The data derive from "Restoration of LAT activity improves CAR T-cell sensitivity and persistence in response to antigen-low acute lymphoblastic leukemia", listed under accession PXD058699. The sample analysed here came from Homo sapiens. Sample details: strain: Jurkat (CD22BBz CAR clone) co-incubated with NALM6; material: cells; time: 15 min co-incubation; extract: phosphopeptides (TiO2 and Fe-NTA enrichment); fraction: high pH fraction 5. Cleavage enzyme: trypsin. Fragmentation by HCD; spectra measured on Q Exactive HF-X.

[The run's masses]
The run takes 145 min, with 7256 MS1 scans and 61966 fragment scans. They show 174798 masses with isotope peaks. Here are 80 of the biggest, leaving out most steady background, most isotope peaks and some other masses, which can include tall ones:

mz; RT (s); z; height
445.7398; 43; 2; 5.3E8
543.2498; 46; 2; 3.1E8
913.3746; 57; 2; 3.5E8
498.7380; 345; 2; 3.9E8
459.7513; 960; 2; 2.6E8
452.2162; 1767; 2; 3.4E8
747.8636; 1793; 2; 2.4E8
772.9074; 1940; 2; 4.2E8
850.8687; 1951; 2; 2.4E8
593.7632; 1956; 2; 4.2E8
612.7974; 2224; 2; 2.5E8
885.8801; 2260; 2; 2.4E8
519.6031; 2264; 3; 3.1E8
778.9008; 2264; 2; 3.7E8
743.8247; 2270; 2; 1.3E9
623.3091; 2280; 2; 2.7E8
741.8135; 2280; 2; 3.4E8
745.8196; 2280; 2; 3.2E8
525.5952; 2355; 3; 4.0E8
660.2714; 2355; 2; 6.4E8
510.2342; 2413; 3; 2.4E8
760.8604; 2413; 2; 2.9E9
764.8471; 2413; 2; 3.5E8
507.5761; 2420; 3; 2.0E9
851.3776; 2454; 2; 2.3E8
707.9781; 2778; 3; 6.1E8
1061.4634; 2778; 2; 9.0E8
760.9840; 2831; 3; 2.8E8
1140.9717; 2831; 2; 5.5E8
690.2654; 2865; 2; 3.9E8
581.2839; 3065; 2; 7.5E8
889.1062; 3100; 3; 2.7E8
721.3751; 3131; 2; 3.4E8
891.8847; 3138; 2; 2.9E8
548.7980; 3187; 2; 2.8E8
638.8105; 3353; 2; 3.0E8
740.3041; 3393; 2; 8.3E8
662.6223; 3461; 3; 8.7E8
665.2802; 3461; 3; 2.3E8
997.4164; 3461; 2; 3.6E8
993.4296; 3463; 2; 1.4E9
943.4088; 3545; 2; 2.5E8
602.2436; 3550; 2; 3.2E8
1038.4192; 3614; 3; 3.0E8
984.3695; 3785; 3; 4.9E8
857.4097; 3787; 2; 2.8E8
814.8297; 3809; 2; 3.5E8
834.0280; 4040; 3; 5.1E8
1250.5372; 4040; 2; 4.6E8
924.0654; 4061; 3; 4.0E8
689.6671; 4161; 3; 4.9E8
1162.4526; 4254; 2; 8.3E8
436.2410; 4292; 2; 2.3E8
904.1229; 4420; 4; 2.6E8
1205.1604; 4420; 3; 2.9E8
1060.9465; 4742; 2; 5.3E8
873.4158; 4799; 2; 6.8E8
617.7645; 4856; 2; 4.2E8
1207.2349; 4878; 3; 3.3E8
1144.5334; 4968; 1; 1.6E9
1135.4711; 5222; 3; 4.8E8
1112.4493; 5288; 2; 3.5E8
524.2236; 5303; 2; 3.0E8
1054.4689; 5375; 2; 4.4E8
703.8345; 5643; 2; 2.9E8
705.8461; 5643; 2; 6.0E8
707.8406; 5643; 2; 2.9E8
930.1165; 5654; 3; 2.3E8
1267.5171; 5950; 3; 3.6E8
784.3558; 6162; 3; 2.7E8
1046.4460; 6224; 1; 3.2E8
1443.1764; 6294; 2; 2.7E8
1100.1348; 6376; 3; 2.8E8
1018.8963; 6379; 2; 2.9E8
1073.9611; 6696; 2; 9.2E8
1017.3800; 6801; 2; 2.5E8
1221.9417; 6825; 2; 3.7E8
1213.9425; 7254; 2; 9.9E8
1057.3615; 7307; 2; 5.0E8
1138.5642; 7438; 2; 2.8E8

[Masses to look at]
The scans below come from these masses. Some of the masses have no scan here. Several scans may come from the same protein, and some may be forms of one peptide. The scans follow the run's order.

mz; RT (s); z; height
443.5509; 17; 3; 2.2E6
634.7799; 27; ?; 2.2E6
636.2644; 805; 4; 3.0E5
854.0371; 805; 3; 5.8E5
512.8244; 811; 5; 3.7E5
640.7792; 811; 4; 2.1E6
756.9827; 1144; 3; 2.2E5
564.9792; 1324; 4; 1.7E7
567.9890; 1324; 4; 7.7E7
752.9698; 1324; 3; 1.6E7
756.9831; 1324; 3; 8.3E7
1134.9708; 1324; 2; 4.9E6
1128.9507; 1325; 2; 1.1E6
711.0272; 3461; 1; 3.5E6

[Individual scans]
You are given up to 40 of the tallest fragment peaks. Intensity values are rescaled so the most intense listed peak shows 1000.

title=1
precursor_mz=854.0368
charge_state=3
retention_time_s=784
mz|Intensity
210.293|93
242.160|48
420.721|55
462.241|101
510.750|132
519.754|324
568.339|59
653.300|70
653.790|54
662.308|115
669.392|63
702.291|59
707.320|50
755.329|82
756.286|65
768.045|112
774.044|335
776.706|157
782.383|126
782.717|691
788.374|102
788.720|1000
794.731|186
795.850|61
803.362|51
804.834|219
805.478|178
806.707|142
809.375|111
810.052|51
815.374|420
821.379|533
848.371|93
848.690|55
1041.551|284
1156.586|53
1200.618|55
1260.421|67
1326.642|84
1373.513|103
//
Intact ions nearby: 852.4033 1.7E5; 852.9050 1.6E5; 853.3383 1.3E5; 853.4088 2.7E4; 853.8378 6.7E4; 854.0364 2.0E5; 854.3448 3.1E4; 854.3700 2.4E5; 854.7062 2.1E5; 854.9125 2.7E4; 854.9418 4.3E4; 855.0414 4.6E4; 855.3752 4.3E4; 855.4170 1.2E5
Identified fragments:
568.339  y4+
669.392  y5+ +T
1041.551  y9+
1156.586  y10+ +D
420.721  b6++
653.300  y11-H2O++
653.790  y11-NH3++
1326.642  y12-H3PO4+
462.241  b7-H3PO4++
519.754  b8-H3PO4++
821.379  p-H3PO4+++
848.371  p-NH3+++
Candidates:
- ER(+6)R(+6)EEQT(ph)DTS(ph)DGESVTHHIR(+6) 75%
- ER(+6)R(+6)EEQT(ph)DT(ph)SDGESVTHHIR(+6) 15%
Localization is not certain.
Source protein: Guanine nucleotide-binding protein-like 1 (GNL1, P36915)

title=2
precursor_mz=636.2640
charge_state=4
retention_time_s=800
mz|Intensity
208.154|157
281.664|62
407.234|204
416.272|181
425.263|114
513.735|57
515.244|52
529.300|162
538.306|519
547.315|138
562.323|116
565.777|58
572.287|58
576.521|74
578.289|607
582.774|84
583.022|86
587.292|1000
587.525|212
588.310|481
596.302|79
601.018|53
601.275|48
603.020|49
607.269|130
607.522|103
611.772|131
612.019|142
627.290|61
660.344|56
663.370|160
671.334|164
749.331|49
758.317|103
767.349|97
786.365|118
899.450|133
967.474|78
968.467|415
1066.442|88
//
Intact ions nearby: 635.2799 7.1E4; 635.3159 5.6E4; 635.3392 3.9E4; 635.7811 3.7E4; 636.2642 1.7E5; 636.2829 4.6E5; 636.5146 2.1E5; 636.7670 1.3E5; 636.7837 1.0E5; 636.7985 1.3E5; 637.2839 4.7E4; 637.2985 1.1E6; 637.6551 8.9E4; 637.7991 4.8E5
Identified fragments:
425.263  y3+ +HIR
562.323  y4+ +H
281.664  y4++
663.370  y5+ +T
513.735  b8-H3PO4++
758.317  b13-H3PO4++
611.772  p-H3PO4++++
612.019  p-H3PO4++++ isotope
Candidates:
- ERREEQT(ph)DTSDGES(ph)VTHHIR 35%
- ERREEQTDTS(ph)DGES(ph)VTHHIR 20%
- ERREEQT(ph)DTS(ph)DGESVTHHIR 10%
- ERREEQTDT(ph)SDGES(ph)VTHHIR 10%
Localization is not certain.
Source protein: Guanine nucleotide-binding protein-like 1 (GNL1, P36915), if the peptide is right

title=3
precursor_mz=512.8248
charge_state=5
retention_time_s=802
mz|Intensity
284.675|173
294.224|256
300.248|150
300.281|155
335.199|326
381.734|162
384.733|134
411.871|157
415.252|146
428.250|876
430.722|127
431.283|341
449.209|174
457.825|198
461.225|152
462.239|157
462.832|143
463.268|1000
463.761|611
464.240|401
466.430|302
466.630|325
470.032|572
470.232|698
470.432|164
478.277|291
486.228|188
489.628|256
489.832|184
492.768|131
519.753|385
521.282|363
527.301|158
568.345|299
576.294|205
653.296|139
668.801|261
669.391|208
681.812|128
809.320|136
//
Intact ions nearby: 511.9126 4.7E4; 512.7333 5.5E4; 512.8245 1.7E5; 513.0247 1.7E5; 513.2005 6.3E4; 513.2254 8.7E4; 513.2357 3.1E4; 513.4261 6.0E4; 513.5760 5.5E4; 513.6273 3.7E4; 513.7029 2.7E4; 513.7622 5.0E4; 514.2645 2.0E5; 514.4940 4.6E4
Identified fragments:
294.224  y2+ +IR(+6)
431.283  y3+ +H
568.345  y4+ +H
284.675  y4++
669.391  y5+ +T
335.199  y5++
384.733  y6++ +V
428.250  y7++ +S
492.768  y8++ +E
521.282  y9++ +G
653.296  y11-H2O++
462.239  b7-H3PO4++
519.753  b8-H3PO4++
Candidates:
- ER(+6)R(+6)EEQT(ph)DTS(ph)DGESVTHHIR(+6) 55%
- ER(+6)R(+6)EEQT(ph)DT(ph)SDGESVTHHIR(+6) 35%
- ER(+6)R(+6)EEQTDT(ph)S(ph)DGESVTHHIR(+6) 5%
Localization is not certain.
Source protein: Guanine nucleotide-binding protein-like 1 (GNL1, P36915)

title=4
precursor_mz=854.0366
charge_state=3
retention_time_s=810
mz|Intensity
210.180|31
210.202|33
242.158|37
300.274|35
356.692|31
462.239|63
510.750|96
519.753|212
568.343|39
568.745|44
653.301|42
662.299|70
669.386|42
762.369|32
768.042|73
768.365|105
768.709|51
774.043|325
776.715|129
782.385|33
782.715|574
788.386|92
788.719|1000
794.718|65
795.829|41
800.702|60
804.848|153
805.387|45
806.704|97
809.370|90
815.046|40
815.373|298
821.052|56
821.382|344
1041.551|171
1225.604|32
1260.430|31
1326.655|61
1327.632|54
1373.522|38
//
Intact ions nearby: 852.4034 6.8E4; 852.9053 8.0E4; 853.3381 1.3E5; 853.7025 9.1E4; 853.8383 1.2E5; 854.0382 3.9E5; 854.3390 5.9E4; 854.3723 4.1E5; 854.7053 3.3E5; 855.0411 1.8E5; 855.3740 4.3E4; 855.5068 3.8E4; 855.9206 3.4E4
Identified fragments:
568.343  y4+
669.386  y5+ +T
1041.551  y9+
662.299  y11++ +S(ph)D
356.692  b5++
568.745  b8++ +QT(ph)D
1225.604  y11-H3PO4+
1326.655  y12-H3PO4+
462.239  b7-H3PO4++
519.753  b8-H3PO4++
821.382  p-H3PO4+++
Candidates:
- ER(+6)R(+6)EEQT(ph)DTS(ph)DGESVTHHIR(+6) 80%
- ER(+6)R(+6)EEQT(ph)DT(ph)SDGESVTHHIR(+6) 5%
Localization is not certain.
Source protein: Guanine nucleotide-binding protein-like 1 (GNL1, P36915)

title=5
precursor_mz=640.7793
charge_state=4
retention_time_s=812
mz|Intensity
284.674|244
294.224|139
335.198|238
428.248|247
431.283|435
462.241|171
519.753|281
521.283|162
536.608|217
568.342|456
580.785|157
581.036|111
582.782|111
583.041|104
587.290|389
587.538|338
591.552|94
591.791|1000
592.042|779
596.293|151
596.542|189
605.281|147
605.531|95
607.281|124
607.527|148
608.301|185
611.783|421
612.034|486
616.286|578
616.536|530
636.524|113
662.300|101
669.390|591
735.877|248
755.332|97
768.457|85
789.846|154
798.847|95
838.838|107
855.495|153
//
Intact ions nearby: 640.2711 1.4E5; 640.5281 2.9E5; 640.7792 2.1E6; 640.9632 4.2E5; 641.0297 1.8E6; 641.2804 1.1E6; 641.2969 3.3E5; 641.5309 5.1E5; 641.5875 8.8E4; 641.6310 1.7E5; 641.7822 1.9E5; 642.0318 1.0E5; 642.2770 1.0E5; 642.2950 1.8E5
Identified fragments:
294.224  y2+ +IR(+6)
431.283  y3+ +H
568.342  y4+ +H
284.674  y4++
669.390  y5+ +T
335.198  y5++
768.457  y6+ +V
855.495  y7+ +S
428.248  y7++
521.283  y9++ +GE
662.300  y11++ +S(ph)D
462.241  b7-H3PO4++
519.753  b8-H3PO4++
616.286  p-H3PO4++++
636.524  p-NH3++++
616.536  p-H3PO4++++ isotope
Candidates:
- ER(+6)R(+6)EEQT(ph)DTS(ph)DGESVTHHIR(+6) 70%
- ER(+6)R(+6)EEQT(ph)DT(ph)SDGESVTHHIR(+6) 25%
Localization is not certain.
Source protein: Guanine nucleotide-binding protein-like 1 (GNL1, P36915)

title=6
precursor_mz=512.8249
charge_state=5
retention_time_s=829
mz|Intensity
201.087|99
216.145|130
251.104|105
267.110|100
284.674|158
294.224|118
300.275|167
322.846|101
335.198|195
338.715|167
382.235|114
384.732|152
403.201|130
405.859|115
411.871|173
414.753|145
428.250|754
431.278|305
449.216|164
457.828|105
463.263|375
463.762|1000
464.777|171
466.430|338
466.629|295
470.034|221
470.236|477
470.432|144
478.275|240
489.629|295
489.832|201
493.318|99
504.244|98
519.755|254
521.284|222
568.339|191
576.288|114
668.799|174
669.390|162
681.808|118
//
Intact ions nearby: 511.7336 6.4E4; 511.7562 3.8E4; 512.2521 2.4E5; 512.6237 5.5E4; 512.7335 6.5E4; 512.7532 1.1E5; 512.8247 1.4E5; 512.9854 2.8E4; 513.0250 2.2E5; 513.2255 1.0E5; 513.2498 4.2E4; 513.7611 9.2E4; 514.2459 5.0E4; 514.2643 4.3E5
Identified fragments:
294.224  y2+ +IR(+6)
431.278  y3+ +H
216.145  y3++
568.339  y4+ +H
284.674  y4++
669.390  y5+ +T
335.198  y5++
384.732  y6++ +V
428.250  y7++ +S
521.284  y9++ +GE
519.755  b8-H3PO4++
Candidates:
- ER(+6)R(+6)EEQT(ph)DTS(ph)DGESVTHHIR(+6) 50%
- ER(+6)R(+6)EEQT(ph)DT(ph)SDGESVTHHIR(+6) 30%
- ER(+6)R(+6)EEQTDT(ph)S(ph)DGESVTHHIR(+6) 10%
Localization is not certain.
Source protein: Guanine nucleotide-binding protein-like 1 (GNL1, P36915)

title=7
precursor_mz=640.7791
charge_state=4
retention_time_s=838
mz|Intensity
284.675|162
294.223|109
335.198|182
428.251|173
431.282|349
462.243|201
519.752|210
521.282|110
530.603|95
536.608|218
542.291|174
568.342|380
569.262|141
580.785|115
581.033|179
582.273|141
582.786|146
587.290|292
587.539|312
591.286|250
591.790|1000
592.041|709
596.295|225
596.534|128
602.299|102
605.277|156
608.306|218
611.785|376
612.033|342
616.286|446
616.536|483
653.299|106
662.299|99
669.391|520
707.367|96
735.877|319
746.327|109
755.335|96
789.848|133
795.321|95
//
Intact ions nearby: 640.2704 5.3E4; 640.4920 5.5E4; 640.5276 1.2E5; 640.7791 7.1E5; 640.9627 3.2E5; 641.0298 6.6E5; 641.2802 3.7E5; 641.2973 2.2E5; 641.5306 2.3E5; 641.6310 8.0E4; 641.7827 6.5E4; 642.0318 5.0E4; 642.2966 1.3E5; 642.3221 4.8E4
Identified fragments:
294.223  y2+ +IR(+6)
431.282  y3+ +H
568.342  y4+ +H
284.675  y4++
669.391  y5+ +T
335.198  y5++
428.251  y7++ +SV
521.282  y9++ +GE
662.299  y11++ +S(ph)D
462.243  b7-H3PO4++
519.752  b8-H3PO4++
616.286  p-H3PO4++++
616.536  p-H3PO4++++ isotope
Candidates:
- ER(+6)R(+6)EEQT(ph)DTS(ph)DGESVTHHIR(+6) 65%
- ER(+6)R(+6)EEQT(ph)DT(ph)SDGESVTHHIR(+6) 15%
- ER(+6)R(+6)EEQTDT(ph)S(ph)DGESVTHHIR(+6) 5%
Localization is not certain.
Source protein: Guanine nucleotide-binding protein-like 1 (GNL1, P36915)

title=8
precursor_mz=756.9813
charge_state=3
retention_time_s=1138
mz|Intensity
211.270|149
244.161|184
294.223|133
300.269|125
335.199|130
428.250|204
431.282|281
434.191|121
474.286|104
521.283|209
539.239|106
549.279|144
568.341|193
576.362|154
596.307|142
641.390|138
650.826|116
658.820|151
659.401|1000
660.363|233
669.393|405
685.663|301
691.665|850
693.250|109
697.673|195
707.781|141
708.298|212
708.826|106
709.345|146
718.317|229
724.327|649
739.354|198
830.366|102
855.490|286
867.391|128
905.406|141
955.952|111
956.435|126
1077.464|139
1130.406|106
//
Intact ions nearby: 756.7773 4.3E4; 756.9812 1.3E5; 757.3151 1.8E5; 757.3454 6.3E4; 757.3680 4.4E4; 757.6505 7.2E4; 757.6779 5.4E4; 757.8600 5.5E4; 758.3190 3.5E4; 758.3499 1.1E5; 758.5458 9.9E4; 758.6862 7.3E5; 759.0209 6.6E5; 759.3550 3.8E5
Identified fragments:
294.223  y2+ +IR(+6)
431.282  y3+ +H
568.341  y4+ +H
669.393  y5+ +T
335.199  y5++
855.490  y7+ +SV
428.250  y7++
521.283  y9++ +GE
549.279  b4+
1130.406  b9-H3PO4+
724.327  p-H3PO4+++
Candidates:
- R(+6)EEQT(ph)DTS(ph)DGESVTHHIR(+6) 45%
- R(+6)EEQT(ph)DT(ph)SDGESVTHHIR(+6) 25%
- R(+6)EEQTDT(ph)S(ph)DGESVTHHIR(+6) 20%
Localization is not certain.
Source protein: Guanine nucleotide-binding protein-like 1 (GNL1, P36915)

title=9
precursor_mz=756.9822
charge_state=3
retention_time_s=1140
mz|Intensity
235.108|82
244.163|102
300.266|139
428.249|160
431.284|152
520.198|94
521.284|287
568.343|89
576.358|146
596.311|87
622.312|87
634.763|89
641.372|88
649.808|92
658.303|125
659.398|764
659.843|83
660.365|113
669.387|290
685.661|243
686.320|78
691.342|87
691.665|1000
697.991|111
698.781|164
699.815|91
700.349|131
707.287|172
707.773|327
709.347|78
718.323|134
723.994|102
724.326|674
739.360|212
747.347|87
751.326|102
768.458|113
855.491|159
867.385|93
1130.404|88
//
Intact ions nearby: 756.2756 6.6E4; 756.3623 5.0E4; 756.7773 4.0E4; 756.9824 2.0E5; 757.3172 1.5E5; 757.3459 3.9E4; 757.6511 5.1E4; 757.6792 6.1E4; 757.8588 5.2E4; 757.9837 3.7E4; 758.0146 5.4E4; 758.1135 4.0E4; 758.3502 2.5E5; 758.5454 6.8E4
Identified fragments:
431.284  y3+ +HIR(+6)
568.343  y4+ +H
669.387  y5+ +T
768.458  y6+ +V
855.491  y7+ +S
428.249  y7++
521.284  y9++ +GE
622.312  y11++ +SD
1130.404  b9-H3PO4+
724.326  p-H3PO4+++
Candidates:
- R(+6)EEQT(ph)DT(ph)SDGESVTHHIR(+6) 75%
- R(+6)EEQT(ph)DTS(ph)DGESVTHHIR(+6) 10%
Localization is not certain.
Source protein: Guanine nucleotide-binding protein-like 1 (GNL1, P36915)

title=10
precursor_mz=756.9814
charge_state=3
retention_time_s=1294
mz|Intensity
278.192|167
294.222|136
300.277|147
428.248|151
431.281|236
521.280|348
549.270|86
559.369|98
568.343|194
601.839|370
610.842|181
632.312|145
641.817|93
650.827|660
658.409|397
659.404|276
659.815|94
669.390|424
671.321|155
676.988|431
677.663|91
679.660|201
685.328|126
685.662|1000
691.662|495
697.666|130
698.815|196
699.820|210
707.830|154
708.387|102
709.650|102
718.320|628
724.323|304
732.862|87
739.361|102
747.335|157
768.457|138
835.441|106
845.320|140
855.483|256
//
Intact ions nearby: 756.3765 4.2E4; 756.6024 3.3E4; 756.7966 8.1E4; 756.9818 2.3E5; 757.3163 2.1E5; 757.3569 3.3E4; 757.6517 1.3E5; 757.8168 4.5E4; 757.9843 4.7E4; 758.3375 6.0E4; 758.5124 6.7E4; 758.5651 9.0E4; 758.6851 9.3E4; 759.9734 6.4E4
Identified fragments:
294.222  y2+ +IR(+6)
431.281  y3+ +H
568.343  y4+ +H
669.390  y5+ +T
768.457  y6+ +V
855.483  y7+ +S
428.248  y7++
521.280  y9++ +GE
549.270  b4+
845.320  b6+ +T(ph)D
632.312  b5-H3PO4+
747.335  b6-H3PO4+
724.323  p-H3PO4+++
Candidates:
- R(+6)EEQT(ph)DTS(ph)DGESVTHHIR(+6) 65%
- R(+6)EEQT(ph)DT(ph)SDGESVTHHIR(+6) 30%
Localization is not certain.
Source protein: Guanine nucleotide-binding protein-like 1 (GNL1, P36915)

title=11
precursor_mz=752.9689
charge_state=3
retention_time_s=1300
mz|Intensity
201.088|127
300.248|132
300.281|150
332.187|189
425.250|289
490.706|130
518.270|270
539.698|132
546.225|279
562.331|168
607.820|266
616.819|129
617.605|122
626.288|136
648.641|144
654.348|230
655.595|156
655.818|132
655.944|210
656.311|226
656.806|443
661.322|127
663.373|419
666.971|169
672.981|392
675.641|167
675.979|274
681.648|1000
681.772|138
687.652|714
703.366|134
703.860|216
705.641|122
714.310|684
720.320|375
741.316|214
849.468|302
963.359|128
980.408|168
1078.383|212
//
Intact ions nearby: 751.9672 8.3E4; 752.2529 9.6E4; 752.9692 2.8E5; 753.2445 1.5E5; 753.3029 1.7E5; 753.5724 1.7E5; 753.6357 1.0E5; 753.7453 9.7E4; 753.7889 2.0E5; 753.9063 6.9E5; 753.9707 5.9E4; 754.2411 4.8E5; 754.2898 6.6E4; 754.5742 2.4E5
Identified fragments:
663.373  y5+
332.187  y5++
849.468  y7+ +SV
518.270  y9++ +GE
626.288  b5-H3PO4+
741.316  b6-H3PO4+
720.320  p-H3PO4+++
Candidates:
- REEQT(ph)DTS(ph)DGESVTHHIR 55%
- REEQT(ph)DT(ph)SDGESVTHHIR 25%
Localization is not certain.
Source protein: Guanine nucleotide-binding protein-like 1 (GNL1, P36915)

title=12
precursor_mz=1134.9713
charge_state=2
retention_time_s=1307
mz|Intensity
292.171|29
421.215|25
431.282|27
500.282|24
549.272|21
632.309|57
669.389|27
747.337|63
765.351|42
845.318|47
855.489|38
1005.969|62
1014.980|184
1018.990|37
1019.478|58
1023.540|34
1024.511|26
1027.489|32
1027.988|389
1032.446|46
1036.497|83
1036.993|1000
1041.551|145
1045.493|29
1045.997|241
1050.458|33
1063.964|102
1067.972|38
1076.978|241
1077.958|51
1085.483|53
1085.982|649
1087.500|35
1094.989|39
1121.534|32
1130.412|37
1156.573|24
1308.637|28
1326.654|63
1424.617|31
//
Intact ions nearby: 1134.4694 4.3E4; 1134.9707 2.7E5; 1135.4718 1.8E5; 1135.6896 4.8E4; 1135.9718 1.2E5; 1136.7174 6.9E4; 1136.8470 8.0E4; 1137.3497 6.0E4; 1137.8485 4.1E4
Identified fragments:
431.282  y3+ +HIR(+6)
669.389  y5+ +TH
855.489  y7+ +SV
1041.551  y9+ +GE
1156.573  y10+ +D
1424.617  y12+ +TS(ph)
292.171  b2+ +R(+6)E
421.215  b3+ +E
549.272  b4+ +Q
845.318  b6+ +T(ph)D
1023.540  y9-H2O+
1326.654  y12-H3PO4+
632.309  b5-H3PO4+
747.337  b6-H3PO4+
1130.412  b9-H3PO4+
1085.982  p-H3PO4++
Candidates:
- R(+6)EEQT(ph)DTS(ph)DGESVTHHIR(+6) 75%
- R(+6)EEQT(ph)DT(ph)SDGESVTHHIR(+6) 20%
Localization is not certain.
Source protein: Guanine nucleotide-binding protein-like 1 (GNL1, P36915)

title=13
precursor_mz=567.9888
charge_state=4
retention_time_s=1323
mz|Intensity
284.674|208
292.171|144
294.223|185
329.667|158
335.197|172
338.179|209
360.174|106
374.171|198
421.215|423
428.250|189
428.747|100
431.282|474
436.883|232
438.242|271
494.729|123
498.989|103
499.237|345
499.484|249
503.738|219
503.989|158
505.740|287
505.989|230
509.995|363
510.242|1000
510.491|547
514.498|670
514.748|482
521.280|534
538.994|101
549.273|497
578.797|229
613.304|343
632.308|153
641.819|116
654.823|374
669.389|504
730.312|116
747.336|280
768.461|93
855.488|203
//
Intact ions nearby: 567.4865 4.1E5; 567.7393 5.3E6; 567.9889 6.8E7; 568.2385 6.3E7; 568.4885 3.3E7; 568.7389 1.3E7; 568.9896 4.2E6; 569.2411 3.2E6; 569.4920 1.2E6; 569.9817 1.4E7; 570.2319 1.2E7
Identified fragments:
294.223  y2+ +IR(+6)
431.282  y3+ +H
284.674  y4++ +H
669.389  y5+ +T
335.197  y5++
768.461  y6+ +V
855.488  y7+ +S
428.250  y7++
521.280  y9++ +GE
578.797  y10++ +D
292.171  b2+ +R(+6)E
421.215  b3+ +E
549.273  b4+ +Q
613.304  y11-H3PO4++
632.308  b5-H3PO4+
747.336  b6-H3PO4+
374.171  b6-H3PO4++
338.179  int(VTH)
Candidates:
- R(+6)EEQT(ph)DTS(ph)DGESVTHHIR(+6) 85%
- R(+6)EEQT(ph)DT(ph)SDGESVTHHIR(+6) 5%
- R(+6)EEQTDT(ph)S(ph)DGESVTHHIR(+6) 5%
Localization is not certain.
Source protein: Guanine nucleotide-binding protein-like 1 (GNL1, P36915)

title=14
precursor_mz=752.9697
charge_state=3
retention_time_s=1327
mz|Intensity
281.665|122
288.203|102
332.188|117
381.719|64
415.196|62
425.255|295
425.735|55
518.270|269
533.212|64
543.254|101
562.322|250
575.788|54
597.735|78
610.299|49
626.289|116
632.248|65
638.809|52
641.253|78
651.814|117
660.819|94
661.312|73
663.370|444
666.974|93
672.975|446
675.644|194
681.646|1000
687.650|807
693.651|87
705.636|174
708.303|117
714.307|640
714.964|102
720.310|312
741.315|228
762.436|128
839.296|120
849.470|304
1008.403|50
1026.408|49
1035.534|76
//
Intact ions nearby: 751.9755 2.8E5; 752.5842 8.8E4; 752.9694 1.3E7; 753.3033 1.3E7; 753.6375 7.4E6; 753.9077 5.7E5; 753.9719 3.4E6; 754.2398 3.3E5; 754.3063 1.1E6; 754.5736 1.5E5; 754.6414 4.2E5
Identified fragments:
288.203  y2+ +IR
562.322  y4+ +HH
281.665  y4++
663.370  y5+ +T
332.188  y5++
762.436  y6+ +V
381.719  y6++
849.470  y7+ +S
1035.534  y9+ +GE
518.270  y9++
575.788  y10++ +D
415.196  b3+ +REE
543.254  b4+ +Q
839.296  b6+ +T(ph)D
610.299  y11-H3PO4++
660.819  y12-H3PO4++
626.289  b5-H3PO4+
741.315  b6-H3PO4+
720.310  p-H3PO4+++
Candidates:
- REEQT(ph)DTS(ph)DGESVTHHIR 90%
- REEQT(ph)DT(ph)SDGESVTHHIR 10%
Localization is not certain.
Source protein: Guanine nucleotide-binding protein-like 1 (GNL1, P36915)

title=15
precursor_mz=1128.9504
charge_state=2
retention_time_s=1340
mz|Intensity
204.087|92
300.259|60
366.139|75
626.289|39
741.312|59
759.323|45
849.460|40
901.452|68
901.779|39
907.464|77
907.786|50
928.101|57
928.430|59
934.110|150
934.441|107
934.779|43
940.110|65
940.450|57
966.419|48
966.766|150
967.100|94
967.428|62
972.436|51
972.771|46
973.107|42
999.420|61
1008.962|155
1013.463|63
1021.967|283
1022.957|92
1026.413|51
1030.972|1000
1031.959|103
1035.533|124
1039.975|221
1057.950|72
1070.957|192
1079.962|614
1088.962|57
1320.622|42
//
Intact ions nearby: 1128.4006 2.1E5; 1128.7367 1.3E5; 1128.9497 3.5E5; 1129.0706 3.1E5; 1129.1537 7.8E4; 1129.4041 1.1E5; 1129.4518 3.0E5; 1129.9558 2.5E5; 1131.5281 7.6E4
Identified fragments:
849.460  y7+
1035.533  y9+ +GE
1320.622  y12-H3PO4+
626.289  b5-H3PO4+
741.312  b6-H3PO4+
1079.962  p-H3PO4++
Candidates:
- REEQT(ph)DTS(ph)DGESVTHHIR 35%
- REEQTDT(ph)S(ph)DGESVTHHIR 15%
- REEQT(ph)DT(ph)SDGESVTHHIR 10%
Localization is not certain.
Source protein: Guanine nucleotide-binding protein-like 1 (GNL1, P36915), if the peptide is right

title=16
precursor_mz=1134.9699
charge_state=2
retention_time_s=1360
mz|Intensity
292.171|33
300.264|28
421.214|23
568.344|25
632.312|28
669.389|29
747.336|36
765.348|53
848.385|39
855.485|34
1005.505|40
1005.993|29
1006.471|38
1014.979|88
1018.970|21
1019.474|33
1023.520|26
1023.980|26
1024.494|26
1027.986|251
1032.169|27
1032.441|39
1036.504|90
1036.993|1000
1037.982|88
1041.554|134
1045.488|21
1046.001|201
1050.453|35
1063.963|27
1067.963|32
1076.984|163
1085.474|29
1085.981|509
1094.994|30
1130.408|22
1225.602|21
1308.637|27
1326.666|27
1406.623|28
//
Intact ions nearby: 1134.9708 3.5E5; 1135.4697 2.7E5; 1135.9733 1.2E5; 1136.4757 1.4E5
Same neutral mass as scan 13, in a different charge state. A modification may sit on another residue here, which would move the fragments between the two sites. Recurring here: scan 13's b2+, b3+, y5+ and y7+.
Identified fragments:
568.344  y4+
669.389  y5+ +T
855.485  y7+ +SV
1041.554  y9+ +GE
292.171  b2+ +R(+6)E
421.214  b3+ +E
765.348  b6+ +QTD
1225.602  y11-H3PO4+
1406.623  y12-H3PO4+
632.312  b5-H2O+
747.336  b6-H2O+
848.385  b7-H3PO4+
1130.408  b9-H3PO4+
1085.981  p-H3PO4++
Candidates:
- R(+6)EEQTDT(ph)S(ph)DGESVTHHIR(+6) 85%
Source protein: Guanine nucleotide-binding protein-like 1 (GNL1, P36915)

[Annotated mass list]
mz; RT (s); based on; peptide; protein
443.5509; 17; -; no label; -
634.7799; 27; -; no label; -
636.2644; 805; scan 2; ERREEQT(ph)DTSDGES(ph)VTHHIR (only a guess); GNL1, if the peptide is right
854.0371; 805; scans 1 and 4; ER(+6)R(+6)EEQT(ph)DTS(ph)DGESVTHHIR(+6) (site uncertain); GNL1
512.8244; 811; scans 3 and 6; ER(+6)R(+6)EEQT(ph)DTS(ph)DGESVTHHIR(+6) (site uncertain); GNL1
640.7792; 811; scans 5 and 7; ER(+6)R(+6)EEQT(ph)DTS(ph)DGESVTHHIR(+6) (site uncertain); GNL1
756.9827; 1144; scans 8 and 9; R(+6)EEQT(ph)DT(ph)SDGESVTHHIR(+6) (site uncertain); GNL1
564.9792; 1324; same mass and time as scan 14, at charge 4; REEQT(ph)DTS(ph)DGESVTHHIR (site uncertain); GNL1
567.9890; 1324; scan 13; R(+6)EEQT(ph)DTS(ph)DGESVTHHIR(+6) (site uncertain); GNL1
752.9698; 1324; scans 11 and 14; REEQT(ph)DTS(ph)DGESVTHHIR (site uncertain); GNL1
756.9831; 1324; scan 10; R(+6)EEQT(ph)DTS(ph)DGESVTHHIR(+6) (site uncertain); GNL1
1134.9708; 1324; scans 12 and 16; R(+6)EEQTDT(ph)S(ph)DGESVTHHIR(+6); GNL1
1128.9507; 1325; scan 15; REEQT(ph)DTS(ph)DGESVTHHIR (only a guess); GNL1, if the peptide is right
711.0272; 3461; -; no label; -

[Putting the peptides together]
- Scans 1, 3, 4, 5, 6, 7, 8, 9, 10, 11, 12, 13, 14 and 16: 2 peptides of Guanine nucleotide-binding protein-like 1 (GNL1, P36915). These scans cover residues 42-61 of its 607 residues. Scans 2 and 15 may belong here too.